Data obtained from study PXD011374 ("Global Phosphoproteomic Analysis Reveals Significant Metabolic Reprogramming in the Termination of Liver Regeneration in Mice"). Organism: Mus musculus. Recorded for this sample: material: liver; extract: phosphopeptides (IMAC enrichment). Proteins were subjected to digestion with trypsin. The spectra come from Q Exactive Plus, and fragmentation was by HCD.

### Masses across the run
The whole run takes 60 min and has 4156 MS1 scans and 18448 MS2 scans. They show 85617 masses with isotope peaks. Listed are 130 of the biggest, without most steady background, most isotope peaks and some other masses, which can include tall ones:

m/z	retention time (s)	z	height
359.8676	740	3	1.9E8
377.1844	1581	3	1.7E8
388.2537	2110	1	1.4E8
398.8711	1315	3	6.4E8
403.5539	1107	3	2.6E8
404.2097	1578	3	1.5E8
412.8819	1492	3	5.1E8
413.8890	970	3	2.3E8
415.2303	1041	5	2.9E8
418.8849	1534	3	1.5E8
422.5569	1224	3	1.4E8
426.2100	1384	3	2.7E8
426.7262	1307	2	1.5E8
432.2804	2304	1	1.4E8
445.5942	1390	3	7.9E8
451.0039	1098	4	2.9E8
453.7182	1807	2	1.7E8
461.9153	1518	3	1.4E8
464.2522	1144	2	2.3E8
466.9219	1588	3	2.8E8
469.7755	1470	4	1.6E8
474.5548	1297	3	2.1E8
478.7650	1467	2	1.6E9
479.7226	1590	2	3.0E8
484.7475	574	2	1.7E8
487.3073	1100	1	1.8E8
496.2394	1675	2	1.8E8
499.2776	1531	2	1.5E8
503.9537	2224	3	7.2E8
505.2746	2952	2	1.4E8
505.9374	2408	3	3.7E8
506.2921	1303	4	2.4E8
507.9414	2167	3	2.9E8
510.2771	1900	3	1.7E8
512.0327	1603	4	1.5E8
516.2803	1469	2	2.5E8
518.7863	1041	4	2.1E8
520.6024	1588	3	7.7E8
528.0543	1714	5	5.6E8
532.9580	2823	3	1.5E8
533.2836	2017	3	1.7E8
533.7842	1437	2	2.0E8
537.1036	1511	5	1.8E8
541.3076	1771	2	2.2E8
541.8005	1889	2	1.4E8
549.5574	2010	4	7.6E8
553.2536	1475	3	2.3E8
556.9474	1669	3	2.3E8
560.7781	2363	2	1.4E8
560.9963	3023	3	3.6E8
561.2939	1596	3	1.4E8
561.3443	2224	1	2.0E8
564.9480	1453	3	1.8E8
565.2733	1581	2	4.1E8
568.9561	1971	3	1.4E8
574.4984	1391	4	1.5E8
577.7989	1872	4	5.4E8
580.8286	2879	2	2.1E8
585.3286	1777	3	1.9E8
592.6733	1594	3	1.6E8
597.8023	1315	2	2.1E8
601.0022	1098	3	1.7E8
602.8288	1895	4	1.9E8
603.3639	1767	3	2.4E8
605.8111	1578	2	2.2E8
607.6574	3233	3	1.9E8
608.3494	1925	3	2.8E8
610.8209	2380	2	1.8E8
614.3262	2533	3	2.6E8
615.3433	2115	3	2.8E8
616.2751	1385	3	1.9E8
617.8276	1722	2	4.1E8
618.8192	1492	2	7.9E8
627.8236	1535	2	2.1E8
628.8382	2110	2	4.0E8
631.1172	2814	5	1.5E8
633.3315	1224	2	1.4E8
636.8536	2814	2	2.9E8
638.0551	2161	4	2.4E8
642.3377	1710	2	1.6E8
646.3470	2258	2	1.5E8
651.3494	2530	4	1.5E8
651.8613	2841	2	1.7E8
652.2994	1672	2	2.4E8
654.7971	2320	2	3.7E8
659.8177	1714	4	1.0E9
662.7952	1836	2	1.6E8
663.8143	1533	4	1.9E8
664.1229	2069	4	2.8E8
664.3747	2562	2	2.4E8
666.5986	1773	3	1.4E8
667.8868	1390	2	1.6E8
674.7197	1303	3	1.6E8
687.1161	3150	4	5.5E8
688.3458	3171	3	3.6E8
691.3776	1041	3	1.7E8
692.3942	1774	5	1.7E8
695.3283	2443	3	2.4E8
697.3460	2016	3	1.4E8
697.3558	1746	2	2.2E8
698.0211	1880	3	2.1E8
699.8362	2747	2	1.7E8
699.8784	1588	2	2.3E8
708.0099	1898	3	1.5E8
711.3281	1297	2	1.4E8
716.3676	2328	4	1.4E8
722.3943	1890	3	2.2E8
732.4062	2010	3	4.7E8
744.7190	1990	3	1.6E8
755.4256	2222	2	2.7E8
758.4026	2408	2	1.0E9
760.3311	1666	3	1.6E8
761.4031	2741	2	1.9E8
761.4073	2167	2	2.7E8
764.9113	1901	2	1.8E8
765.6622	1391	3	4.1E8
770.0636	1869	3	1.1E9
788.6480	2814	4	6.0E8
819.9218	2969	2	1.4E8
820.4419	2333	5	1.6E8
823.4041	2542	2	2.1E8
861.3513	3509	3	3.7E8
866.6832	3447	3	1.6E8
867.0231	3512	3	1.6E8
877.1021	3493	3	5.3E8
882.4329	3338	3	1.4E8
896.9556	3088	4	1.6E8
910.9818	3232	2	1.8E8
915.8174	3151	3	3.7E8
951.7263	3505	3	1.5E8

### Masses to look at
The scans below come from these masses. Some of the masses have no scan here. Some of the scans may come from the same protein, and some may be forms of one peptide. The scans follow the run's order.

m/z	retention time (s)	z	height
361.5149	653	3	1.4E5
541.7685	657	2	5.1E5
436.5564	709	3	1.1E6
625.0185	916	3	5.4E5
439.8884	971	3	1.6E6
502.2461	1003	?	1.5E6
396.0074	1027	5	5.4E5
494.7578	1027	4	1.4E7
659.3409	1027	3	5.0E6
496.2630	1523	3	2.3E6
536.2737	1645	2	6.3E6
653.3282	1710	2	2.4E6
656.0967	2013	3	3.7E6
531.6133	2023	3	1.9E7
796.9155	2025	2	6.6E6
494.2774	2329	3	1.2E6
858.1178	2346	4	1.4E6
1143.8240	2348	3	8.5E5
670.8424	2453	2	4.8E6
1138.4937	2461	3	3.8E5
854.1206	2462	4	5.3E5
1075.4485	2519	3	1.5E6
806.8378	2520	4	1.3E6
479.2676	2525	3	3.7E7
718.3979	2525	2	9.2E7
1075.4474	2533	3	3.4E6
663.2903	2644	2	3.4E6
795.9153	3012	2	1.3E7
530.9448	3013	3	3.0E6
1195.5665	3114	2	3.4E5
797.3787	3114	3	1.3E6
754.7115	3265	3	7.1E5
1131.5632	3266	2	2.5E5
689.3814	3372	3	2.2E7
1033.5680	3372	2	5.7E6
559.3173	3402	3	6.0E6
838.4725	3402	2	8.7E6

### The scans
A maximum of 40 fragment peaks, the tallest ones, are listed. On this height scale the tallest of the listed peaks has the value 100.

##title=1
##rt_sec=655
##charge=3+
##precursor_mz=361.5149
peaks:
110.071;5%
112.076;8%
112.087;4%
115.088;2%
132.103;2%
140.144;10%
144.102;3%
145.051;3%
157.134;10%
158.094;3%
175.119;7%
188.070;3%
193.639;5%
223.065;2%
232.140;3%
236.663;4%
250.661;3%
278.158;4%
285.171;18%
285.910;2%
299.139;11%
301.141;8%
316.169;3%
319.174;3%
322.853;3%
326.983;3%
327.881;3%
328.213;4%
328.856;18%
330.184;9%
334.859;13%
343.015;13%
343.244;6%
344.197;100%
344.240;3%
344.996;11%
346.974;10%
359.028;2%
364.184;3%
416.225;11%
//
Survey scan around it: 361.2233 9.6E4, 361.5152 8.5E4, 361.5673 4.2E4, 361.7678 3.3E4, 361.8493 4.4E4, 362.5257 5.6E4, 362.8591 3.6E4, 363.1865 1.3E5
Best hit: (tmt)-RNS(ph)PSGR, probability 98%
Protein: Tetratricopeptide repeat protein 7A (Ttc7a, Q8BGB2)
Ions assigned: 112.087 [immonium R-17], 158.094 [y1-17], 175.119 [y1], 193.639 [b1^2+], 232.140 [y2], 250.661 [b2^2+], 285.171 [b3-98^2+], 319.174 [y3], 328.856 [precursor-98^3+], 416.225 [y4]

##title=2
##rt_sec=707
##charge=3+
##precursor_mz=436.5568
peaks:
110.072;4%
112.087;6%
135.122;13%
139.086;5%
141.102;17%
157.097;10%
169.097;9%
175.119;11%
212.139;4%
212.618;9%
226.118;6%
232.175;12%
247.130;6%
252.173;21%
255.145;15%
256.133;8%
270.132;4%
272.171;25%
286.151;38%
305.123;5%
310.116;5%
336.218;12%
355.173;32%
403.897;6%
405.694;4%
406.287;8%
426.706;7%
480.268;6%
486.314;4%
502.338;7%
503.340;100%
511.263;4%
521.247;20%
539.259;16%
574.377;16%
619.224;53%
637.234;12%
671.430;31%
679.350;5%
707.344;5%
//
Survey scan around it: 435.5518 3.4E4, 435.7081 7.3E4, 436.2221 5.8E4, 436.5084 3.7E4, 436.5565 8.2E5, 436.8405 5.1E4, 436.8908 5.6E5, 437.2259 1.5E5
Best hit: none found

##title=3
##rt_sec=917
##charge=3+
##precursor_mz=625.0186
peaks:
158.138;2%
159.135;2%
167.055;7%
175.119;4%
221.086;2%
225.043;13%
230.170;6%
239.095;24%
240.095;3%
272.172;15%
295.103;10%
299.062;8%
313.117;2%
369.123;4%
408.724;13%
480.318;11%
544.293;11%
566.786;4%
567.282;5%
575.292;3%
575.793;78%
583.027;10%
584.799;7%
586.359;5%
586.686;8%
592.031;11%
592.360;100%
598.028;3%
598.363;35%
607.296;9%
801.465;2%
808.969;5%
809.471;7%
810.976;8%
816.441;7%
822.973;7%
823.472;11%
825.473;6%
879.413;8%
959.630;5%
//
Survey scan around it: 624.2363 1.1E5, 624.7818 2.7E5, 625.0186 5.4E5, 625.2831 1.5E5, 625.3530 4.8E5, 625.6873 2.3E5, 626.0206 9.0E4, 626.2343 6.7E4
Best hit: (tmt)-SHRHS(ph)PEK(tmt)K(tmt), probability 45%; (tmt)-S(ph)HRHSPEK(tmt)K(tmt), probability 15%
The fragments leave the site open.
Protein: Corepressor interacting with RBPJ 1 (Cir1, Q9DA19), if the peptide is right
Ions assigned, assuming the first: 230.170 [tag ion], 408.724 [b5-98^2+], 480.318 [y4^2+], 592.360 [precursor-98^3+], 816.441 [b5-98], 959.630 [y4]

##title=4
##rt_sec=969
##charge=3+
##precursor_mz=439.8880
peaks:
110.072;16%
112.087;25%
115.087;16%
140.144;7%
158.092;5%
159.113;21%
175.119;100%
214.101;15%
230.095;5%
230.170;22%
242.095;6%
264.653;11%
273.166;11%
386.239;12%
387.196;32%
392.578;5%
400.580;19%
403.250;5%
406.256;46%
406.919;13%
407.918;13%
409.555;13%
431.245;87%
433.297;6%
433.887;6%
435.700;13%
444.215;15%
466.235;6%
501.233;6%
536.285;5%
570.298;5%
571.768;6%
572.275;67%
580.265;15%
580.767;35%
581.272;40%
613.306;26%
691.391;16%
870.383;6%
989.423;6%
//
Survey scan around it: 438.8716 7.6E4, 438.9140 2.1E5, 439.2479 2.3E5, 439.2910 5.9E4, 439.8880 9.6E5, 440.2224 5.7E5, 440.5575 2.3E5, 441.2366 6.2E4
Best hit: (tmt)-SNPC(cam)SRPDR, probability 55%
Protein: Stabilin-1 (Stab1, Q8R4Y4), if the peptide is right
Ions assigned: 112.087 [immonium R-17], 158.092 [y1-17], 175.119 [y1], 230.170 [tag ion], 387.196 [y3], 403.250 [a2], 431.245 [b2], 433.887 [precursor-18^3+], 435.700 [y7-17^2+], 444.215 [y7^2+], 466.235 [b6^2+], 501.233 [y8^2+], 572.275 [b8^2+], 613.306 [y5-17], 870.383 [y7-17]

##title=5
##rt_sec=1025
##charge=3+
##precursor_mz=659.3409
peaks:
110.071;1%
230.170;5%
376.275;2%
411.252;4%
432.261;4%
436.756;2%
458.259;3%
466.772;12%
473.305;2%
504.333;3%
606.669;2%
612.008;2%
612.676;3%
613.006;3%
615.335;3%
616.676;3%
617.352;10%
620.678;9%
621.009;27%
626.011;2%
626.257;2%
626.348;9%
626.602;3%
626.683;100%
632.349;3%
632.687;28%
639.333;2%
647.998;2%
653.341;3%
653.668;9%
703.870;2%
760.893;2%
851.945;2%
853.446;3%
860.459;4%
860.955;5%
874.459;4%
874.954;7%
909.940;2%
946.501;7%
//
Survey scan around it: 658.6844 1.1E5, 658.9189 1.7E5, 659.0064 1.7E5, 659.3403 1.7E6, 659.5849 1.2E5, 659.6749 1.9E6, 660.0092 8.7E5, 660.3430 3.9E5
Best hit: (tmt)-SRPHRS(ph)PSEEQK(tmt), probability 90%
Protein: Corepressor interacting with RBPJ 1 (Cir1, Q9DA19)
Ions assigned: 110.071 [immonium H], 230.170 [tag ion], 376.275 [y1], 432.261 [b5^2+], 466.772 [b6-98^2+], 473.305 [b2], 504.333 [y2], 626.683 [precursor-98^3+], 653.341 [precursor-18^3+], 653.668 [precursor-17^3+], 946.501 [y6]

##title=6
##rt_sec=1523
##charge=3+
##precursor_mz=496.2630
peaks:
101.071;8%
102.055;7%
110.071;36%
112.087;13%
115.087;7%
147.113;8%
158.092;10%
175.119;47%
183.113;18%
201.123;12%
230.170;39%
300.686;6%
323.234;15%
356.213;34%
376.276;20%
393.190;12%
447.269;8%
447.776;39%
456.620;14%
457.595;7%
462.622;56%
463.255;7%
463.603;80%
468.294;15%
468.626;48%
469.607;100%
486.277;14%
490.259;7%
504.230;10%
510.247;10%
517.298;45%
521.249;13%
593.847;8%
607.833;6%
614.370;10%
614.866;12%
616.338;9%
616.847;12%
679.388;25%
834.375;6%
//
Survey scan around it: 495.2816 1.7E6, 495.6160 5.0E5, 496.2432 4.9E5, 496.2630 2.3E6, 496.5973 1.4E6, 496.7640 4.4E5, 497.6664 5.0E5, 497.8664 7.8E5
Best hit: (tmt)-GS(ph)PTRPNPPVR, probability 90%
Protein: Dihydropyrimidinase-related protein 3 (Dpysl3, Q62188)
Ions assigned: 112.087 [immonium R-17], 158.092 [y1-17], 175.119 [y1], 230.170 [tag ion], 356.213 [b2-98], 463.603 [precursor-98^3+], 468.294 [y4], 490.259 [precursor-18^3+], 510.247 [b7^2+], 517.298 [y9^2+], 679.388 [y6]

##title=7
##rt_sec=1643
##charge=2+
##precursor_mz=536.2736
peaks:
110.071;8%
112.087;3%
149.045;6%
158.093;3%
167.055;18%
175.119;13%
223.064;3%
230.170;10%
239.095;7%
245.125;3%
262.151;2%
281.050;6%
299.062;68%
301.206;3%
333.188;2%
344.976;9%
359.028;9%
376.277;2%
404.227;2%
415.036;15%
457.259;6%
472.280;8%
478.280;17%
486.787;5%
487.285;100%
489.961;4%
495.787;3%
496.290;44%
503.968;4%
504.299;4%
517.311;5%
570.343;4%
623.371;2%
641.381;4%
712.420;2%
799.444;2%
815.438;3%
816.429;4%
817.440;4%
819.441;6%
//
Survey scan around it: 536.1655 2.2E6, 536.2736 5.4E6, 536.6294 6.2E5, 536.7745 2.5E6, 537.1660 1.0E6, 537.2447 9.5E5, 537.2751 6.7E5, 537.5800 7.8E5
Best hit: (tmt)-ASS(ph)IAASR, probability 50%; (tmt)-AS(ph)SIAASR, probability 45%
The fragments leave the site open.
Protein: Tetratricopeptide repeat protein 7A (Ttc7a, Q8BGB2)
Ions assigned, assuming the first: 112.087 [immonium R-17], 158.093 [y1-17], 175.119 [y1], 230.170 [tag ion], 245.125 [y2-17], 262.151 [y2], 301.206 [b1], 333.188 [y3], 404.227 [y4], 457.259 [b3-98], 487.285 [precursor-98^2+], 517.311 [y5], 570.343 [b4-98], 641.381 [b5-98], 712.420 [b6-98], 799.444 [b7-98]

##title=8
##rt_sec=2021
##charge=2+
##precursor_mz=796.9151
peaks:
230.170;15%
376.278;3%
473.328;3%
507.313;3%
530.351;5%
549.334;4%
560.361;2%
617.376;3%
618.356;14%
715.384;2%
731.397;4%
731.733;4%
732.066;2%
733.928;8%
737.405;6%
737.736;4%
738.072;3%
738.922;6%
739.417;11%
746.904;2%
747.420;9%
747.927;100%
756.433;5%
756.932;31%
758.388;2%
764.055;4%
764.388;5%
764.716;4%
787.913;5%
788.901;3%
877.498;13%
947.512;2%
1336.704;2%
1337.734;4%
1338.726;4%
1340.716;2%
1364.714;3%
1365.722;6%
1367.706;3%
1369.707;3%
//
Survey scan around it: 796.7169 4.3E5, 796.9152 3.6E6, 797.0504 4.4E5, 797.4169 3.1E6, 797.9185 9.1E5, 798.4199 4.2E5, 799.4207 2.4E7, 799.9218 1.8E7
Best hit: (tmt)-YRS(ph)PYSGPK(tmt), probability 99%
Protein: RNA-binding protein 39 (Rbm39, Q8VH51)
Ions assigned: 230.170 [tag ion], 376.278 [y1], 473.328 [y2], 530.351 [y3], 549.334 [b2], 617.376 [y4], 618.356 [b3-98], 747.927 [precursor-98^2+], 787.913 [precursor-18^2+], 877.498 [y6]

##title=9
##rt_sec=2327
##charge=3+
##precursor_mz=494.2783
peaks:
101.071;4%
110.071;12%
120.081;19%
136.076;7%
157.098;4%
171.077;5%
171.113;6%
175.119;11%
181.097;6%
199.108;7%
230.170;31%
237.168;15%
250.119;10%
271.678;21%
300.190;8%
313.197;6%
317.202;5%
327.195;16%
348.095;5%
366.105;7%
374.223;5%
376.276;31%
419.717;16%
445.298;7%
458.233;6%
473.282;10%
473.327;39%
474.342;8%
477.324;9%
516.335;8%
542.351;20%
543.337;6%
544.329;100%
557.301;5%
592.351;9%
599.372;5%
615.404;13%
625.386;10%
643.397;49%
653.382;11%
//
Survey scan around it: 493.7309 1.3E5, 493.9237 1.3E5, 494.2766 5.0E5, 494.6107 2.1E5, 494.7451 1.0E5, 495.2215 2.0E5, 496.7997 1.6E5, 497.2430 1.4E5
Best hit: (tmt)-SGVAVPTS(ph)PK(tmt), probability 99%
Protein: Programmed cell death protein 4 (Pdcd4, Q61823)
Ions assigned: 157.098 [internal GV], 171.113 [internal VA], 181.097 [internal PT-18], 199.108 [internal PT], 230.170 [tag ion], 237.168 [y2^2+], 271.678 [y3-98^2+], 317.202 [b1], 348.095 [internal PTS(ph)-18], 366.105 [internal PTS(ph)], 374.223 [b2], 376.276 [y1], 419.717 [y5^2+], 445.298 [a3], 473.327 [y2], 516.335 [a4], 542.351 [y3-98], 544.329 [b4], 615.404 [a5], 625.386 [b5-18], 643.397 [b5]

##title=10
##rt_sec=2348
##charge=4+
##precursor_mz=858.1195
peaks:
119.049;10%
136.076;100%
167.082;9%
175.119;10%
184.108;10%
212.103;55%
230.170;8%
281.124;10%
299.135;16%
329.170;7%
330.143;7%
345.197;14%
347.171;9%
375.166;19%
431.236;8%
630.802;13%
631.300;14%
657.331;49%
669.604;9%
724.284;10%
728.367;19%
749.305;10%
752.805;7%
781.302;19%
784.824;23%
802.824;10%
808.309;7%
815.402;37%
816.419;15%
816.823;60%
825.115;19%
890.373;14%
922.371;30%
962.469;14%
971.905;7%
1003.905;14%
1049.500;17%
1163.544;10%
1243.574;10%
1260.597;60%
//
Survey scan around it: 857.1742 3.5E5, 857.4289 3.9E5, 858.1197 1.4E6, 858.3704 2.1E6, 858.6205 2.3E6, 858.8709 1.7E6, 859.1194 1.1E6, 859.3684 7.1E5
Best hit: (tmt)-DGPM(ox)C(cam)M(ox)HDNQGGAPNYYPNSFSAPEQQR, probability 99%
Protein: Catalase (Cat, P24270)
Ions assigned: 136.076 [immonium Y], 175.119 [y1], 184.108 [internal PN-28], 212.103 [internal PN], 230.170 [tag ion], 281.124 [internal PNS-18], 299.135 [internal PNS], 329.170 [y5^2+], 345.197 [b1], 375.166 [internal PNY], 431.236 [y3], 630.802 [y11^2+], 631.300 [y11^2+ 13C], 657.331 [y5], 724.284 [b10^2+], 728.367 [y6], 781.302 [b12^2+], 808.309 [b13-17^2+], 815.402 [y7], 816.823 [b13^2+], 922.371 [b15^2+], 962.469 [y8], 1003.905 [b16^2+], 1049.500 [y9], 1163.544 [y10], 1243.574 [y11-17], 1260.597 [y11]

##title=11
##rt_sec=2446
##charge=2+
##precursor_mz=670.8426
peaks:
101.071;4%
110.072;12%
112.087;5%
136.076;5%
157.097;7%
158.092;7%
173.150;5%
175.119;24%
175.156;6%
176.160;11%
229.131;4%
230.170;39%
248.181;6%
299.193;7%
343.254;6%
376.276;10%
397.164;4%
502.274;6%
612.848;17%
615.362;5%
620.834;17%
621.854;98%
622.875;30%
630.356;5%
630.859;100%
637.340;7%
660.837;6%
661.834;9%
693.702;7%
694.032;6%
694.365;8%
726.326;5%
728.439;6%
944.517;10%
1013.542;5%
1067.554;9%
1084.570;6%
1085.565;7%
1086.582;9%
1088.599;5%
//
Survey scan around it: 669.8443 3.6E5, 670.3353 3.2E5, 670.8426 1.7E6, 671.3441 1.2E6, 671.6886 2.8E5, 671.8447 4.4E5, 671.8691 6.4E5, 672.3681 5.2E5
Best hit: (tmt)-S(ph)SELLGQAAR, probability 98%
Protein: BLOC-1-related complex subunit 7 (Borcs7, Q9CRC6)
Ions assigned: 101.071 [immonium Q], 112.087 [immonium R-17], 158.092 [y1-17], 175.119 [y1], 229.131 [y2-17], 230.170 [tag ion], 397.164 [b1], 502.274 [y5], 615.362 [y6], 621.854 [precursor-98^2+], 661.834 [precursor-18^2+], 726.326 [b4], 728.439 [y7], 944.517 [y9]

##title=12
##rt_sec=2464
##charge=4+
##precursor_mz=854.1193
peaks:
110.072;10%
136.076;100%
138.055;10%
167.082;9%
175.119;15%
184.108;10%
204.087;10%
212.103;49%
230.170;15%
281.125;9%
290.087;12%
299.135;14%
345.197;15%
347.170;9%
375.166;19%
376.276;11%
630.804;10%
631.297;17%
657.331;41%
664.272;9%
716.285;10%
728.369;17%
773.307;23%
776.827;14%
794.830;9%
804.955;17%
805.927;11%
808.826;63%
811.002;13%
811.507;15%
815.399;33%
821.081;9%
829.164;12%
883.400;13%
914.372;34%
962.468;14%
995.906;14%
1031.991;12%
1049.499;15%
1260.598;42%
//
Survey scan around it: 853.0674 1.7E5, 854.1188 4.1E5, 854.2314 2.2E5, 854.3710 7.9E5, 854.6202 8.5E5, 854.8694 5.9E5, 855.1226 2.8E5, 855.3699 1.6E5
Relative to scan 10, the neutral mass is about 16.00 Da lighter. Recurring here: scan 10's y1, y5, y6, y7, y8, y9, y11 and y11^2+. Shifted by that mass, divided by the ion's charge: that scan's b10^2+ to 716.285, b12^2+ to 773.307, b13^2+ to 808.826, b15^2+ to 914.372, b16^2+ to 995.906.
Best hit: (tmt)-DGPM(ox)C(cam)MHDNQGGAPNYYPNSFSAPEQQR, probability 55%; (tmt)-DGPMC(cam)M(ox)HDNQGGAPNYYPNSFSAPEQQR, probability 35%
The fragments leave the site open.
Protein: Catalase (Cat, P24270)
Ions assigned, assuming the first: 110.072 [immonium H], 136.076 [immonium Y], 175.119 [y1], 184.108 [internal PN-28], 212.103 [internal PN], 230.170 [tag ion], 281.125 [internal PNS-18], 299.135 [internal PNS], 345.197 [b1], 375.166 [internal PNY], 630.804 [y11^2+], 657.331 [y5], 716.285 [b10^2+], 728.369 [y6], 773.307 [b12^2+], 808.826 [b13^2+], 815.399 [y7], 914.372 [b15^2+], 962.468 [y8], 995.906 [b16^2+], 1049.499 [y9], 1260.598 [y11]

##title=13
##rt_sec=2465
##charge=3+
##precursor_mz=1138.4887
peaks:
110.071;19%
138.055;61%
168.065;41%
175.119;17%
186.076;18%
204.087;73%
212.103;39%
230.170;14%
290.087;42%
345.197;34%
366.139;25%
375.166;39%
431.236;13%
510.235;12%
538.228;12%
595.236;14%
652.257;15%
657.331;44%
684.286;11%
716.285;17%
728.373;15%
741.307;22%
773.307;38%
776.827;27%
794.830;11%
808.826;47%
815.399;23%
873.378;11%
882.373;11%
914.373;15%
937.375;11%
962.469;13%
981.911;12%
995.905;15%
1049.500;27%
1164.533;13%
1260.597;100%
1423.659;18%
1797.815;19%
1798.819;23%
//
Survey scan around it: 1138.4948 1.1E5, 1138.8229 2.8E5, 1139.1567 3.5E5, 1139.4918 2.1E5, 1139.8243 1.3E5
Relative to scan 10, the neutral mass is about 16.00 Da lighter. The peaks in common include scan 10's y1, y3, y5, y6, y7, y8, y9 and y11. Shifted by that mass, divided by the ion's charge: scan 10's b10^2+ to 716.285, b12^2+ to 773.307, b13^2+ to 808.826, b15^2+ to 914.373, b16^2+ to 995.905.
Best hit: (tmt)-DGPM(ox)C(cam)MHDNQGGAPNYYPNSFSAPEQQR, probability 50%; (tmt)-DGPMC(cam)M(ox)HDNQGGAPNYYPNSFSAPEQQR, probability 45%
The fragments leave the site open.
Protein: Catalase (Cat, P24270)
Ions assigned, assuming the first: 110.071 [immonium H], 175.119 [y1], 212.103 [internal PN], 230.170 [tag ion], 345.197 [b1], 375.166 [internal PNY], 431.236 [y3], 538.228 [internal PNYY], 595.236 [b8^2+], 652.257 [b9^2+], 657.331 [y5], 716.285 [b10^2+], 728.373 [y6], 773.307 [b12^2+], 808.826 [b13^2+], 815.399 [y7], 873.378 [b6-64], 914.373 [b15^2+], 937.375 [b6], 962.469 [y8], 995.905 [b16^2+], 1049.500 [y9], 1260.597 [y11], 1423.659 [y12], 1797.815 [y15], 1798.819 [y15 13C]

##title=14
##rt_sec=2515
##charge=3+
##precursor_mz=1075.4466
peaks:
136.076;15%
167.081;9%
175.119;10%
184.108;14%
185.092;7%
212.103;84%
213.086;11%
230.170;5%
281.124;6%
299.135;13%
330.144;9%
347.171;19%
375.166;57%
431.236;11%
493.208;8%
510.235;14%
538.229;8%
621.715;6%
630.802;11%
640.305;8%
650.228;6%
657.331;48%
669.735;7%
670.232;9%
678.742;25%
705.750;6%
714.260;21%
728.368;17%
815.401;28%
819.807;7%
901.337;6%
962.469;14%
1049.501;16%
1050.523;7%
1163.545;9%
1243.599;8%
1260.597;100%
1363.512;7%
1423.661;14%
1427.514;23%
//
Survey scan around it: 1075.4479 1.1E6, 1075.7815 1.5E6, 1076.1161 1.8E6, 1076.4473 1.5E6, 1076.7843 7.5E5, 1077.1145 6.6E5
Relative to scan 10, this peptide measures about 205.13 Da lighter. The peaks in common include that scan's y5, y6, y7, y8, y9, y10, y11 and y11^2+. Moved by the same mass, divided by the ion's charge: that scan's b16^2+ to 901.337 (b13^2+ here).
Best hit: (tmt)-MC(cam)M(ox)HDNQGGAPNY(ph)YPNSFSAPEQQR, probability 50%; (tmt)-M(ox)C(cam)MHDNQGGAPNY(ph)YPNSFSAPEQQR, probability 35%
The fragments leave the site open.
Protein: Catalase (Cat, P24270)
Ions assigned, assuming the first: 136.076 [immonium Y], 175.119 [y1], 184.108 [internal PN-28], 212.103 [internal PN], 230.170 [tag ion], 281.124 [internal PNS-18], 299.135 [internal PNS], 375.166 [internal YPN], 431.236 [y3], 630.802 [y11^2+], 640.305 [y5-17], 657.331 [y5], 728.368 [y6], 815.401 [y7], 901.337 [b13^2+], 962.469 [y8], 1049.501 [y9], 1163.545 [y10], 1260.597 [y11], 1423.661 [y12]

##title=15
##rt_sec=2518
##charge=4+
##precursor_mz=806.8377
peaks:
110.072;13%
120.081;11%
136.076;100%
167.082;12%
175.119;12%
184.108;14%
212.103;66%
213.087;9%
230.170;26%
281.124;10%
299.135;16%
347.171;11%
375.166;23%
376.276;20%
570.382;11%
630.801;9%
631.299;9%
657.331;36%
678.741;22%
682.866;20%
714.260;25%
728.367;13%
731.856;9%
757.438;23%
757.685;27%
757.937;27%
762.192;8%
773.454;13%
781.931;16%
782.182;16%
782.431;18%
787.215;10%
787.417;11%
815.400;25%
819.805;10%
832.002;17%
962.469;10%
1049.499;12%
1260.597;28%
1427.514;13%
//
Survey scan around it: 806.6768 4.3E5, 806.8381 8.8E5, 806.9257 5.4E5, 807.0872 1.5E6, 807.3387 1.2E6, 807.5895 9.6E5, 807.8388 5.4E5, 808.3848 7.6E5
Best hit: (tmt)-M(ox)C(cam)MHDNQGGAPNYY(ph)PNSFSAPEQQR, probability 40%; (tmt)-M(ox)C(cam)MHDNQGGAPNY(ph)YPNSFSAPEQQR, probability 30%; (tmt)-MC(cam)M(ox)HDNQGGAPNY(ph)YPNSFSAPEQQR, probability 15%
The fragments leave the site open.
Protein: Catalase (Cat, P24270)
Ions assigned, assuming the first: 110.072 [immonium H], 120.081 [immonium F], 136.076 [immonium Y], 175.119 [y1], 230.170 [tag ion], 281.124 [internal PNS-18], 299.135 [internal PNS], 375.166 [internal PNY], 630.801 [y11^2+], 631.299 [y11^2+ 13C], 657.331 [y5], 728.367 [y6], 815.400 [y7], 962.469 [y8], 1049.499 [y9], 1260.597 [y11]

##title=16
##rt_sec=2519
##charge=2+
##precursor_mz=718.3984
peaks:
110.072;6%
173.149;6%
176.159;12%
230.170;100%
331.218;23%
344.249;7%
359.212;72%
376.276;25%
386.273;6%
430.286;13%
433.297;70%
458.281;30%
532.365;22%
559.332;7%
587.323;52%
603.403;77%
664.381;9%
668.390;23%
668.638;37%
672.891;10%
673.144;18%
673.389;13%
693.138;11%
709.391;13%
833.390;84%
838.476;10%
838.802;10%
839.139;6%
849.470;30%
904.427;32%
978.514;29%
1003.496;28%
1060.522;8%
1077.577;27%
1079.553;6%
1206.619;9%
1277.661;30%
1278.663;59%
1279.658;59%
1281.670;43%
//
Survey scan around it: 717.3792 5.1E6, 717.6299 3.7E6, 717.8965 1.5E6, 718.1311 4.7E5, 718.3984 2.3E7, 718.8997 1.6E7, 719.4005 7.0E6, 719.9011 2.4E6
Best hit: (tmt)-EVEMDAVGK(tmt), probability 99%
Protein: Carbamoyl-phosphate synthase [ammonia], mitochondrial (Cps1, Q8C196)
Ions assigned: 230.170 [tag ion], 331.218 [a1], 359.212 [b1], 376.276 [y1], 430.286 [a2], 433.297 [y2], 458.281 [b2], 532.365 [y3], 559.332 [a3], 587.323 [b3], 603.403 [y4], 709.391 [precursor-18^2+], 833.390 [b5], 849.470 [y6], 904.427 [b6], 978.514 [y7], 1003.496 [b7], 1060.522 [b8], 1077.577 [y8]

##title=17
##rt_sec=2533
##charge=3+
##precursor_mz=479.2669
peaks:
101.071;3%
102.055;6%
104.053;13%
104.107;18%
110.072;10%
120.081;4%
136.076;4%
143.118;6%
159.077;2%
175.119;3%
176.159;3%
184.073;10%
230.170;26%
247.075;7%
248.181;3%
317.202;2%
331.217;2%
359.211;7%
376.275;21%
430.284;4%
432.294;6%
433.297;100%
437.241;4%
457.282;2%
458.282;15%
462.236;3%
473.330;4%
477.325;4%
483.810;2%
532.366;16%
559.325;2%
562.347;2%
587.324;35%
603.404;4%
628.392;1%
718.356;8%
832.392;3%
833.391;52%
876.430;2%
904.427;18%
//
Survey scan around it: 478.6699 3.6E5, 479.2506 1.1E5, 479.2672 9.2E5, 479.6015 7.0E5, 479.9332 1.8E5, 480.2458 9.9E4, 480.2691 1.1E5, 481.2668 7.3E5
The same neutral mass as scan 16, at another charge and at about the same time. Recurring here: scan 16's b2, b3, b5, b6, y1, y2, y3 and y4.
Best hit: (tmt)-EVEMDAVGK(tmt), probability 99%
Protein: Carbamoyl-phosphate synthase [ammonia], mitochondrial (Cps1, Q8C196)
Ions assigned: 102.055 [immonium E], 104.053 [immonium M], 230.170 [tag ion], 247.075 [internal MD], 331.217 [a1], 359.211 [b1], 376.275 [y1], 430.284 [a2], 433.297 [y2], 458.282 [b2], 532.366 [y3], 559.325 [a3], 587.324 [b3], 603.404 [y4], 833.391 [b5], 876.430 [a6], 904.427 [b6]

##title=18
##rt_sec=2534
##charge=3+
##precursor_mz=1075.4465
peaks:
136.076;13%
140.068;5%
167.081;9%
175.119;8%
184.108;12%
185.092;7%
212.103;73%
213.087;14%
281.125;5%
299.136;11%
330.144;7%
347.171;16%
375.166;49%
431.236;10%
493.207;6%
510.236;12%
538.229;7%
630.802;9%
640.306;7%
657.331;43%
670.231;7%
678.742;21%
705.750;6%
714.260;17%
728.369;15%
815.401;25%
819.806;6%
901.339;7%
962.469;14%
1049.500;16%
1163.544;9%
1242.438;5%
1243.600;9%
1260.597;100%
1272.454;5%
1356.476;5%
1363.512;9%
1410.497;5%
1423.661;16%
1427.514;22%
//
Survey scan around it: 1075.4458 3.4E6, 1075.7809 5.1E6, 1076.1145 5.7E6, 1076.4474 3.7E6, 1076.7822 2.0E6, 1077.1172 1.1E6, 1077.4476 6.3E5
Compared with scan 10, the neutral mass is about 205.13 Da lighter. The peaks in common include that scan's y5, y6, y7, y8, y9, y10, y11 and y11^2+. Moved by the same mass, divided by the ion's charge: that scan's b16^2+ to 901.339 (b13^2+ here).
Best hit: (tmt)-MC(cam)M(ox)HDNQGGAPNY(ph)YPNSFSAPEQQR, probability 50%; (tmt)-M(ox)C(cam)MHDNQGGAPNY(ph)YPNSFSAPEQQR, probability 35%
The fragments leave the site open.
Protein: Catalase (Cat, P24270)
Ions assigned, assuming the first: 136.076 [immonium Y], 175.119 [y1], 184.108 [internal PN-28], 212.103 [internal PN], 281.125 [internal PNS-18], 299.136 [internal PNS], 375.166 [internal YPN], 431.236 [y3], 630.802 [y11^2+], 640.306 [y5-17], 657.331 [y5], 728.369 [y6], 815.401 [y7], 901.339 [b13^2+], 962.469 [y8], 1049.500 [y9], 1163.544 [y10], 1260.597 [y11], 1423.661 [y12]

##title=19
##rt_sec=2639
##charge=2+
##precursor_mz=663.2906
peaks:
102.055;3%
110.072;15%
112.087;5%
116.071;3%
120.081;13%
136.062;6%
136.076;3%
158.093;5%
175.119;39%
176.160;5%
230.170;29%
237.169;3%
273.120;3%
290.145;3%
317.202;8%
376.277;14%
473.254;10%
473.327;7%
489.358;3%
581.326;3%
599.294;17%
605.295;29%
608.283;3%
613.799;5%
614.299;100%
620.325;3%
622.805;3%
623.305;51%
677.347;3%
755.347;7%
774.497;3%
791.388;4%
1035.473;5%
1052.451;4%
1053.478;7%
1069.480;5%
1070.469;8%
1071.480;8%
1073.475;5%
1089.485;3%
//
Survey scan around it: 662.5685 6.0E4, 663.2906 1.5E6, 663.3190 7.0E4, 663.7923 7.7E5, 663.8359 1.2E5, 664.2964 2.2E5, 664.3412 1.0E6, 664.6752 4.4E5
Best hit: (tmt)-SSS(ph)FGNFDR, probability 55%; (tmt)-SS(ph)SFGNFDR, probability 40%
The fragments leave the site open.
Protein: SAM domain-containing protein SAMSN-1 (Samsn1, P57725)
Ions assigned, assuming the first: 112.087 [immonium R-17], 120.081 [immonium F], 158.093 [y1-17], 175.119 [y1], 230.170 [tag ion], 273.120 [y2-17], 290.145 [y2], 317.202 [b1], 473.254 [b3-98], 608.283 [y5], 614.299 [precursor-98^2+], 620.325 [b4-98], 677.347 [b5-98], 755.347 [y6], 791.388 [b6-98], 1053.478 [b8-98]

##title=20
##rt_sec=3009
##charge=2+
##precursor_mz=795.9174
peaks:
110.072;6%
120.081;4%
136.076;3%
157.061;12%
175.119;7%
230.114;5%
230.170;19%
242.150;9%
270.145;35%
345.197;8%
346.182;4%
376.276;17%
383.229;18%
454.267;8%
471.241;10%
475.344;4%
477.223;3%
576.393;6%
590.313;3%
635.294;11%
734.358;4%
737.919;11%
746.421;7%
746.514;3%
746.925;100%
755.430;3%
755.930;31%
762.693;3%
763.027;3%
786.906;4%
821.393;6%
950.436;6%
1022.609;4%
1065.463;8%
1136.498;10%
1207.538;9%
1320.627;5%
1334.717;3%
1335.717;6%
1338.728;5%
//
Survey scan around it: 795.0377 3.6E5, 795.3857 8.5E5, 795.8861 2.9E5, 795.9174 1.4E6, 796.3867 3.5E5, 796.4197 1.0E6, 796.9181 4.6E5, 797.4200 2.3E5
Best hit: (tmt)-DGS(ph)FEGLTVK(tmt), probability 90%
Protein: Tetratricopeptide repeat protein 7A (Ttc7a, Q8BGB2)
Ions assigned: 120.081 [immonium F], 230.170 [tag ion], 345.197 [b1], 376.276 [y1], 471.241 [b3-98], 475.344 [y2], 576.393 [y3], 746.925 [precursor-98^2+], 786.906 [precursor-18^2+], 1022.609 [y7]

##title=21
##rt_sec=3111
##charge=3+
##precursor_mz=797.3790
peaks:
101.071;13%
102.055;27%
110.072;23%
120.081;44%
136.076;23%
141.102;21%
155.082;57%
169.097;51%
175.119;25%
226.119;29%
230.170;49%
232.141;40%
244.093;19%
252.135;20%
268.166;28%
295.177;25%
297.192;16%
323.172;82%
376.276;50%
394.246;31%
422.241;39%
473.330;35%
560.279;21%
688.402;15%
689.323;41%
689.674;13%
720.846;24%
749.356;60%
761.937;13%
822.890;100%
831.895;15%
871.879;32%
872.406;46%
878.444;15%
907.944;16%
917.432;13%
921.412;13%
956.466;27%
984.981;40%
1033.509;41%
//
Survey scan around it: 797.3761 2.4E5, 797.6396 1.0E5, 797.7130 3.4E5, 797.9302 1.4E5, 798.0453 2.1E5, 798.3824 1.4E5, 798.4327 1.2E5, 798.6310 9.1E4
Best hit: (ac)-ALPGPAVFGPGSRGS(ph)LDEAGAEGR, probability 65%; (ac)-ALPGPAVFGPGS(ph)RGSLDEAGAEGR, probability 35%
The fragments leave the site open.
Protein: Protein DENND6A (Dennd6a, Q8BH65)
Ions assigned, assuming the first: 102.055 [immonium E], 120.081 [immonium F], 141.102 [internal PA-28], 155.082 [internal PG], 169.097 [internal PA], 175.119 [y1], 226.119 [internal GPA], 232.141 [y2], 252.135 [internal PGP], 268.166 [internal LPG], 323.172 [internal PGPA], 422.241 [internal PGPAV], 560.279 [y6], 689.323 [y7], 720.846 [y15-98^2+], 749.356 [y16-98^2+], 822.890 [y17-98^2+], 871.879 [y17^2+], 907.944 [y19-98^2+], 917.432 [y9], 921.412 [y18^2+], 956.466 [y20-98^2+], 984.981 [y21-98^2+], 1033.509 [y22-98^2+]

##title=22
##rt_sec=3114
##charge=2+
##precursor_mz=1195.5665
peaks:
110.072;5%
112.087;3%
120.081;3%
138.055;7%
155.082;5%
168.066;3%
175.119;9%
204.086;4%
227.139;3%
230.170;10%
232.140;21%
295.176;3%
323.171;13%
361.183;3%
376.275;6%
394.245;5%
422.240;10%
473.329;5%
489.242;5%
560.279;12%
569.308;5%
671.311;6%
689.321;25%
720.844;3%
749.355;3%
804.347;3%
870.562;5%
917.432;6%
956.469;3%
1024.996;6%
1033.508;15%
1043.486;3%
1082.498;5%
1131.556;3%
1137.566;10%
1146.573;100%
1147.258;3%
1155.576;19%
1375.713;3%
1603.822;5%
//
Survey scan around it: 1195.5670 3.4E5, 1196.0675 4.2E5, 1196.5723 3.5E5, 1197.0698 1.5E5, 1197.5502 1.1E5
Best hit: (ac)-ALPGPAVFGPGSRGS(ph)LDEAGAEGR, probability 80%; (ac)-ALPGPAVFGPGS(ph)RGSLDEAGAEGR, probability 20%
The fragments leave the site open.
Protein: Protein DENND6A (Dennd6a, Q8BH65)
Ions assigned, assuming the first: 112.087 [immonium R-17], 120.081 [immonium F], 155.082 [internal PG], 175.119 [y1], 227.139 [b2], 232.140 [y2], 323.171 [internal PGPA], 361.183 [y3], 422.240 [internal PGPAV], 489.242 [y5], 560.279 [y6], 569.308 [internal PGPAVF], 671.311 [y7-18], 689.321 [y7], 720.844 [y15-98^2+], 749.355 [y16-98^2+], 804.347 [y8], 917.432 [y9], 956.469 [y20-98^2+], 1033.508 [y22-98^2+], 1082.498 [y22^2+], 1146.573 [precursor-98^2+], 1375.713 [b15-98], 1603.822 [b17-98]

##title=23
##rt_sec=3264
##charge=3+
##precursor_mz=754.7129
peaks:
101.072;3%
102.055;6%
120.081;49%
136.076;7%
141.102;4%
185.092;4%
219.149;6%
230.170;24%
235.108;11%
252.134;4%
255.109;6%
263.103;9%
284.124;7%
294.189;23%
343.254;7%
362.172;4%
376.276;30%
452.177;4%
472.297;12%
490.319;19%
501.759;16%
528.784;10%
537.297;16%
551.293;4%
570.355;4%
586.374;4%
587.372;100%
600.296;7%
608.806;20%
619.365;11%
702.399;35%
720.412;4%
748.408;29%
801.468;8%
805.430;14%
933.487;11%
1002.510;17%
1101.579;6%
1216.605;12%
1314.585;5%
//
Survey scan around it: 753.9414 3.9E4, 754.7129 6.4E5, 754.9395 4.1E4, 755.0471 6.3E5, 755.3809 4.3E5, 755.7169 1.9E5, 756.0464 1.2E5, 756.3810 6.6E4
Best hit: (tmt)-IEFEGQS(ph)VDFVDPNK(tmt), probability 90%
Protein: Carbamoyl-phosphate synthase [ammonia], mitochondrial (Cps1, Q8C196)
Ions assigned: 101.072 [immonium Q], 102.055 [immonium E], 120.081 [immonium F], 230.170 [tag ion], 235.108 [internal DF-28], 263.103 [internal DF], 294.189 [y3^2+], 343.254 [b1], 362.172 [internal VDF], 376.276 [y1], 472.297 [b2], 490.319 [y2], 587.372 [y3], 619.365 [b3], 702.399 [y4], 720.412 [a4], 748.408 [b4], 801.468 [y5], 805.430 [b5], 933.487 [b6], 1002.510 [b7-98], 1101.579 [b8-98], 1216.605 [b9-98], 1314.585 [b9]

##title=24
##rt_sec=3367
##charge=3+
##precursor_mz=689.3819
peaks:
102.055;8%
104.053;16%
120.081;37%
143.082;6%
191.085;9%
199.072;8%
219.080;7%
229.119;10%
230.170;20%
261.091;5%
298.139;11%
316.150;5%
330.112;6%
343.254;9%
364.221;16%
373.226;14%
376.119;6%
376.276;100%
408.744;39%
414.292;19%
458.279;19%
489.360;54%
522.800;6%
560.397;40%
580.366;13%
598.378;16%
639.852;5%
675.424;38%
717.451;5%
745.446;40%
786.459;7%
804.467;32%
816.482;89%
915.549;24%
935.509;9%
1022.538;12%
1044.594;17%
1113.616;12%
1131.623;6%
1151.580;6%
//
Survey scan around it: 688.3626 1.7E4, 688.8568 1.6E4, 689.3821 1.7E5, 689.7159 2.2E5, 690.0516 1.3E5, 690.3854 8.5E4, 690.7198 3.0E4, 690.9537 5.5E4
Best hit: (tmt)-IAPSFAVESMEDALK(tmt), probability 99%
Protein: Carbamoyl-phosphate synthase [ammonia], mitochondrial (Cps1, Q8C196)
Ions assigned: 102.055 [immonium E], 104.053 [immonium M], 120.081 [immonium F], 191.085 [internal SM-28], 219.080 [internal SM], 229.119 [internal VE], 230.170 [tag ion], 261.091 [internal ME], 298.139 [internal VES-18], 316.150 [internal VES], 343.254 [b1], 376.119 [internal MED], 376.276 [y1], 414.292 [b2], 489.360 [y2], 560.397 [y3], 580.366 [b4-18], 598.378 [b4], 675.424 [y4], 717.451 [a5], 745.446 [b5], 786.459 [y5-18], 804.467 [y5], 816.482 [b6], 915.549 [b7], 935.509 [y6], 1022.538 [y7], 1044.594 [b8], 1113.616 [b9-18], 1131.623 [b9], 1151.580 [y8]

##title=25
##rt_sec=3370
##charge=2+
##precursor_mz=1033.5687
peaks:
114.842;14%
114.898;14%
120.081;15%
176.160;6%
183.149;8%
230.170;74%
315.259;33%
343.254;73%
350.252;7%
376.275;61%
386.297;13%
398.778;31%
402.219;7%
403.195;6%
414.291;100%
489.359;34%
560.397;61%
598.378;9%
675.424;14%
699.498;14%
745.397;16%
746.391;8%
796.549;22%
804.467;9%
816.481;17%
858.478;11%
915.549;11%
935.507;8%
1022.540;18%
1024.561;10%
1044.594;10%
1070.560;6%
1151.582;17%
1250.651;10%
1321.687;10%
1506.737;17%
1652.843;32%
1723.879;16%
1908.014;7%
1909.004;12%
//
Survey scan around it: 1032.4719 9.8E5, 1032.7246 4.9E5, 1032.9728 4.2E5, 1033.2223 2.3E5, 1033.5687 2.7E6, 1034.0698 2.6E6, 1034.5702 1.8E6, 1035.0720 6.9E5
The same neutral mass as scan 24, in a different charge state and at about the same time. Shared peaks include that scan's y1, y2, y3, y4, y5, y6, y7 and y8.
Best hit: (tmt)-IAPSFAVESMEDALK(tmt), probability 99%
Protein: Carbamoyl-phosphate synthase [ammonia], mitochondrial (Cps1, Q8C196)
Ions assigned: 120.081 [immonium F], 230.170 [tag ion], 315.259 [a1], 343.254 [b1], 376.275 [y1], 386.297 [a2], 403.195 [internal APSF], 414.291 [b2], 489.359 [y2], 560.397 [y3], 598.378 [b4], 675.424 [y4], 804.467 [y5], 816.481 [b6], 915.549 [b7], 935.507 [y6], 1022.540 [y7], 1024.561 [precursor-18^2+], 1044.594 [b8], 1151.582 [y8], 1250.651 [y9], 1321.687 [y10], 1506.737 [b12], 1652.843 [y13], 1723.879 [y14]

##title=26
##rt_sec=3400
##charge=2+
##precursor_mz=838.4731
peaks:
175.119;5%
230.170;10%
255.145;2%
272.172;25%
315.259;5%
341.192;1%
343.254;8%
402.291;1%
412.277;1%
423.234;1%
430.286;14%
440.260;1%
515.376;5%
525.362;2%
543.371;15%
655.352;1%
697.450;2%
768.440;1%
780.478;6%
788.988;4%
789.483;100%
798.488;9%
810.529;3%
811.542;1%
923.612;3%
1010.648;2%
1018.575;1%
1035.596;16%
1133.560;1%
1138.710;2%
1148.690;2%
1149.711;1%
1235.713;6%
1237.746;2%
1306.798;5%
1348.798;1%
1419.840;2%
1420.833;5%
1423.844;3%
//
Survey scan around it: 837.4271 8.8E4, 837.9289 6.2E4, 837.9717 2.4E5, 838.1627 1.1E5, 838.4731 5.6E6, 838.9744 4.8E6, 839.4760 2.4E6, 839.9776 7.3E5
Best hit: (tmt)-LSLPGLLSQVS(ph)PR, probability 99%
Protein: Alsin (Als2, Q920R0)
Ions assigned: 175.119 [y1], 230.170 [tag ion], 255.145 [y2-17], 272.172 [y2], 315.259 [a1], 341.192 [y3-98], 343.254 [b1], 402.291 [a2], 412.277 [b2-18], 430.286 [b2], 440.260 [y4-98], 515.376 [a3], 525.362 [b3-18], 543.371 [b3], 655.352 [y6-98], 697.450 [b5], 768.440 [y7-98], 789.483 [precursor-98^2+], 810.529 [b6], 923.612 [b7], 1010.648 [b8], 1035.596 [y10-98], 1138.710 [b9], 1235.713 [y12-98], 1306.798 [b11-98]

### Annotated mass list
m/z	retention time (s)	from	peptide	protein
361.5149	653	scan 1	(tmt)-RNS(ph)PSGR	Ttc7a
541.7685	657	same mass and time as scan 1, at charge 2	(tmt)-RNS(ph)PSGR	Ttc7a
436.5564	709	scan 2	unknown	-
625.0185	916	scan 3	(tmt)-SHRHS(ph)PEK(tmt)K(tmt) (only a guess)	Cir1, if the peptide is right
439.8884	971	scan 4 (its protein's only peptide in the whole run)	(tmt)-SNPC(cam)SRPDR (uncertain)	Stab1, if the peptide is right (rests on one peptide)
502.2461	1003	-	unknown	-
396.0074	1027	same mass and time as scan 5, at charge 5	(tmt)-SRPHRS(ph)PSEEQK(tmt)	Cir1
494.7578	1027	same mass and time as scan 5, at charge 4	(tmt)-SRPHRS(ph)PSEEQK(tmt)	Cir1
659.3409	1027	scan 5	(tmt)-SRPHRS(ph)PSEEQK(tmt)	Cir1
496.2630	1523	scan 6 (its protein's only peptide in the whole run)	(tmt)-GS(ph)PTRPNPPVR	Dpysl3 (rests on one peptide)
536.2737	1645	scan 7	(tmt)-ASS(ph)IAASR (site uncertain)	Ttc7a
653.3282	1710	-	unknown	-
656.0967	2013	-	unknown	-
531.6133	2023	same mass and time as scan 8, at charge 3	(tmt)-YRS(ph)PYSGPK(tmt)	Rbm39
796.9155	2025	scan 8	(tmt)-YRS(ph)PYSGPK(tmt)	Rbm39
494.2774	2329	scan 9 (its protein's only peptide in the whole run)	(tmt)-SGVAVPTS(ph)PK(tmt)	Pdcd4 (rests on one peptide)
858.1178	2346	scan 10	(tmt)-DGPM(ox)C(cam)M(ox)HDNQGGAPNYYPNSFSAPEQQR	Cat
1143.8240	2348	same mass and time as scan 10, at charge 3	(tmt)-DGPM(ox)C(cam)M(ox)HDNQGGAPNYYPNSFSAPEQQR	Cat
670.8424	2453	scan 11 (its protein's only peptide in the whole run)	(tmt)-S(ph)SELLGQAAR	Borcs7 (rests on one peptide)
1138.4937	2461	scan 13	(tmt)-DGPM(ox)C(cam)MHDNQGGAPNYYPNSFSAPEQQR (site uncertain)	Cat
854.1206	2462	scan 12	(tmt)-DGPM(ox)C(cam)MHDNQGGAPNYYPNSFSAPEQQR (site uncertain)	Cat
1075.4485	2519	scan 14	(tmt)-MC(cam)M(ox)HDNQGGAPNY(ph)YPNSFSAPEQQR (site uncertain)	Cat
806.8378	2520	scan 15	(tmt)-M(ox)C(cam)MHDNQGGAPNYY(ph)PNSFSAPEQQR (site uncertain)	Cat
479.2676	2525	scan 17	(tmt)-EVEMDAVGK(tmt)	Cps1
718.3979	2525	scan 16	(tmt)-EVEMDAVGK(tmt)	Cps1
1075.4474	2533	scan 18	(tmt)-MC(cam)M(ox)HDNQGGAPNY(ph)YPNSFSAPEQQR (site uncertain)	Cat
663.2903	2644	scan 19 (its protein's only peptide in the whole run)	(tmt)-SSS(ph)FGNFDR (site uncertain)	Samsn1 (rests on one peptide)
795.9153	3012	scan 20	(tmt)-DGS(ph)FEGLTVK(tmt)	Ttc7a
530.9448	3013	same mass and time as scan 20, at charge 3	(tmt)-DGS(ph)FEGLTVK(tmt)	Ttc7a
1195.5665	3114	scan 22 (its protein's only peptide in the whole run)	(ac)-ALPGPAVFGPGSRGS(ph)LDEAGAEGR (site uncertain)	Dennd6a (rests on one peptide)
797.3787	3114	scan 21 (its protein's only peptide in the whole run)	(ac)-ALPGPAVFGPGSRGS(ph)LDEAGAEGR (site uncertain)	Dennd6a (rests on one peptide)
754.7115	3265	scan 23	(tmt)-IEFEGQS(ph)VDFVDPNK(tmt)	Cps1
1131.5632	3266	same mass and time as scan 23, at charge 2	(tmt)-IEFEGQS(ph)VDFVDPNK(tmt)	Cps1
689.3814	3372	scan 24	(tmt)-IAPSFAVESMEDALK(tmt)	Cps1
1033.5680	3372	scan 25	(tmt)-IAPSFAVESMEDALK(tmt)	Cps1
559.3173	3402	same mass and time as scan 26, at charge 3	(tmt)-LSLPGLLSQVS(ph)PR	Als2
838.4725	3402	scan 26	(tmt)-LSLPGLLSQVS(ph)PR	Als2

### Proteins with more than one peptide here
- Scans 1, 7 and 20: 3 peptides of Tetratricopeptide repeat protein 7A (Ttc7a, Q8BGB2). These scans cover residues 50-56, 646-655 and 677-684 of its 858 residues.
- Scans 10, 12, 13, 14, 15 and 18: 2 peptides of Catalase (Cat, P24270). These scans cover residues 389-416 of its 527 residues.
- Scans 16, 17, 23, 24 and 25: 3 peptides of Carbamoyl-phosphate synthase [ammonia], mitochondrial (Cps1, Q8C196). These scans cover residues 183-197, 561-575 and 1175-1183 of its 1500 residues.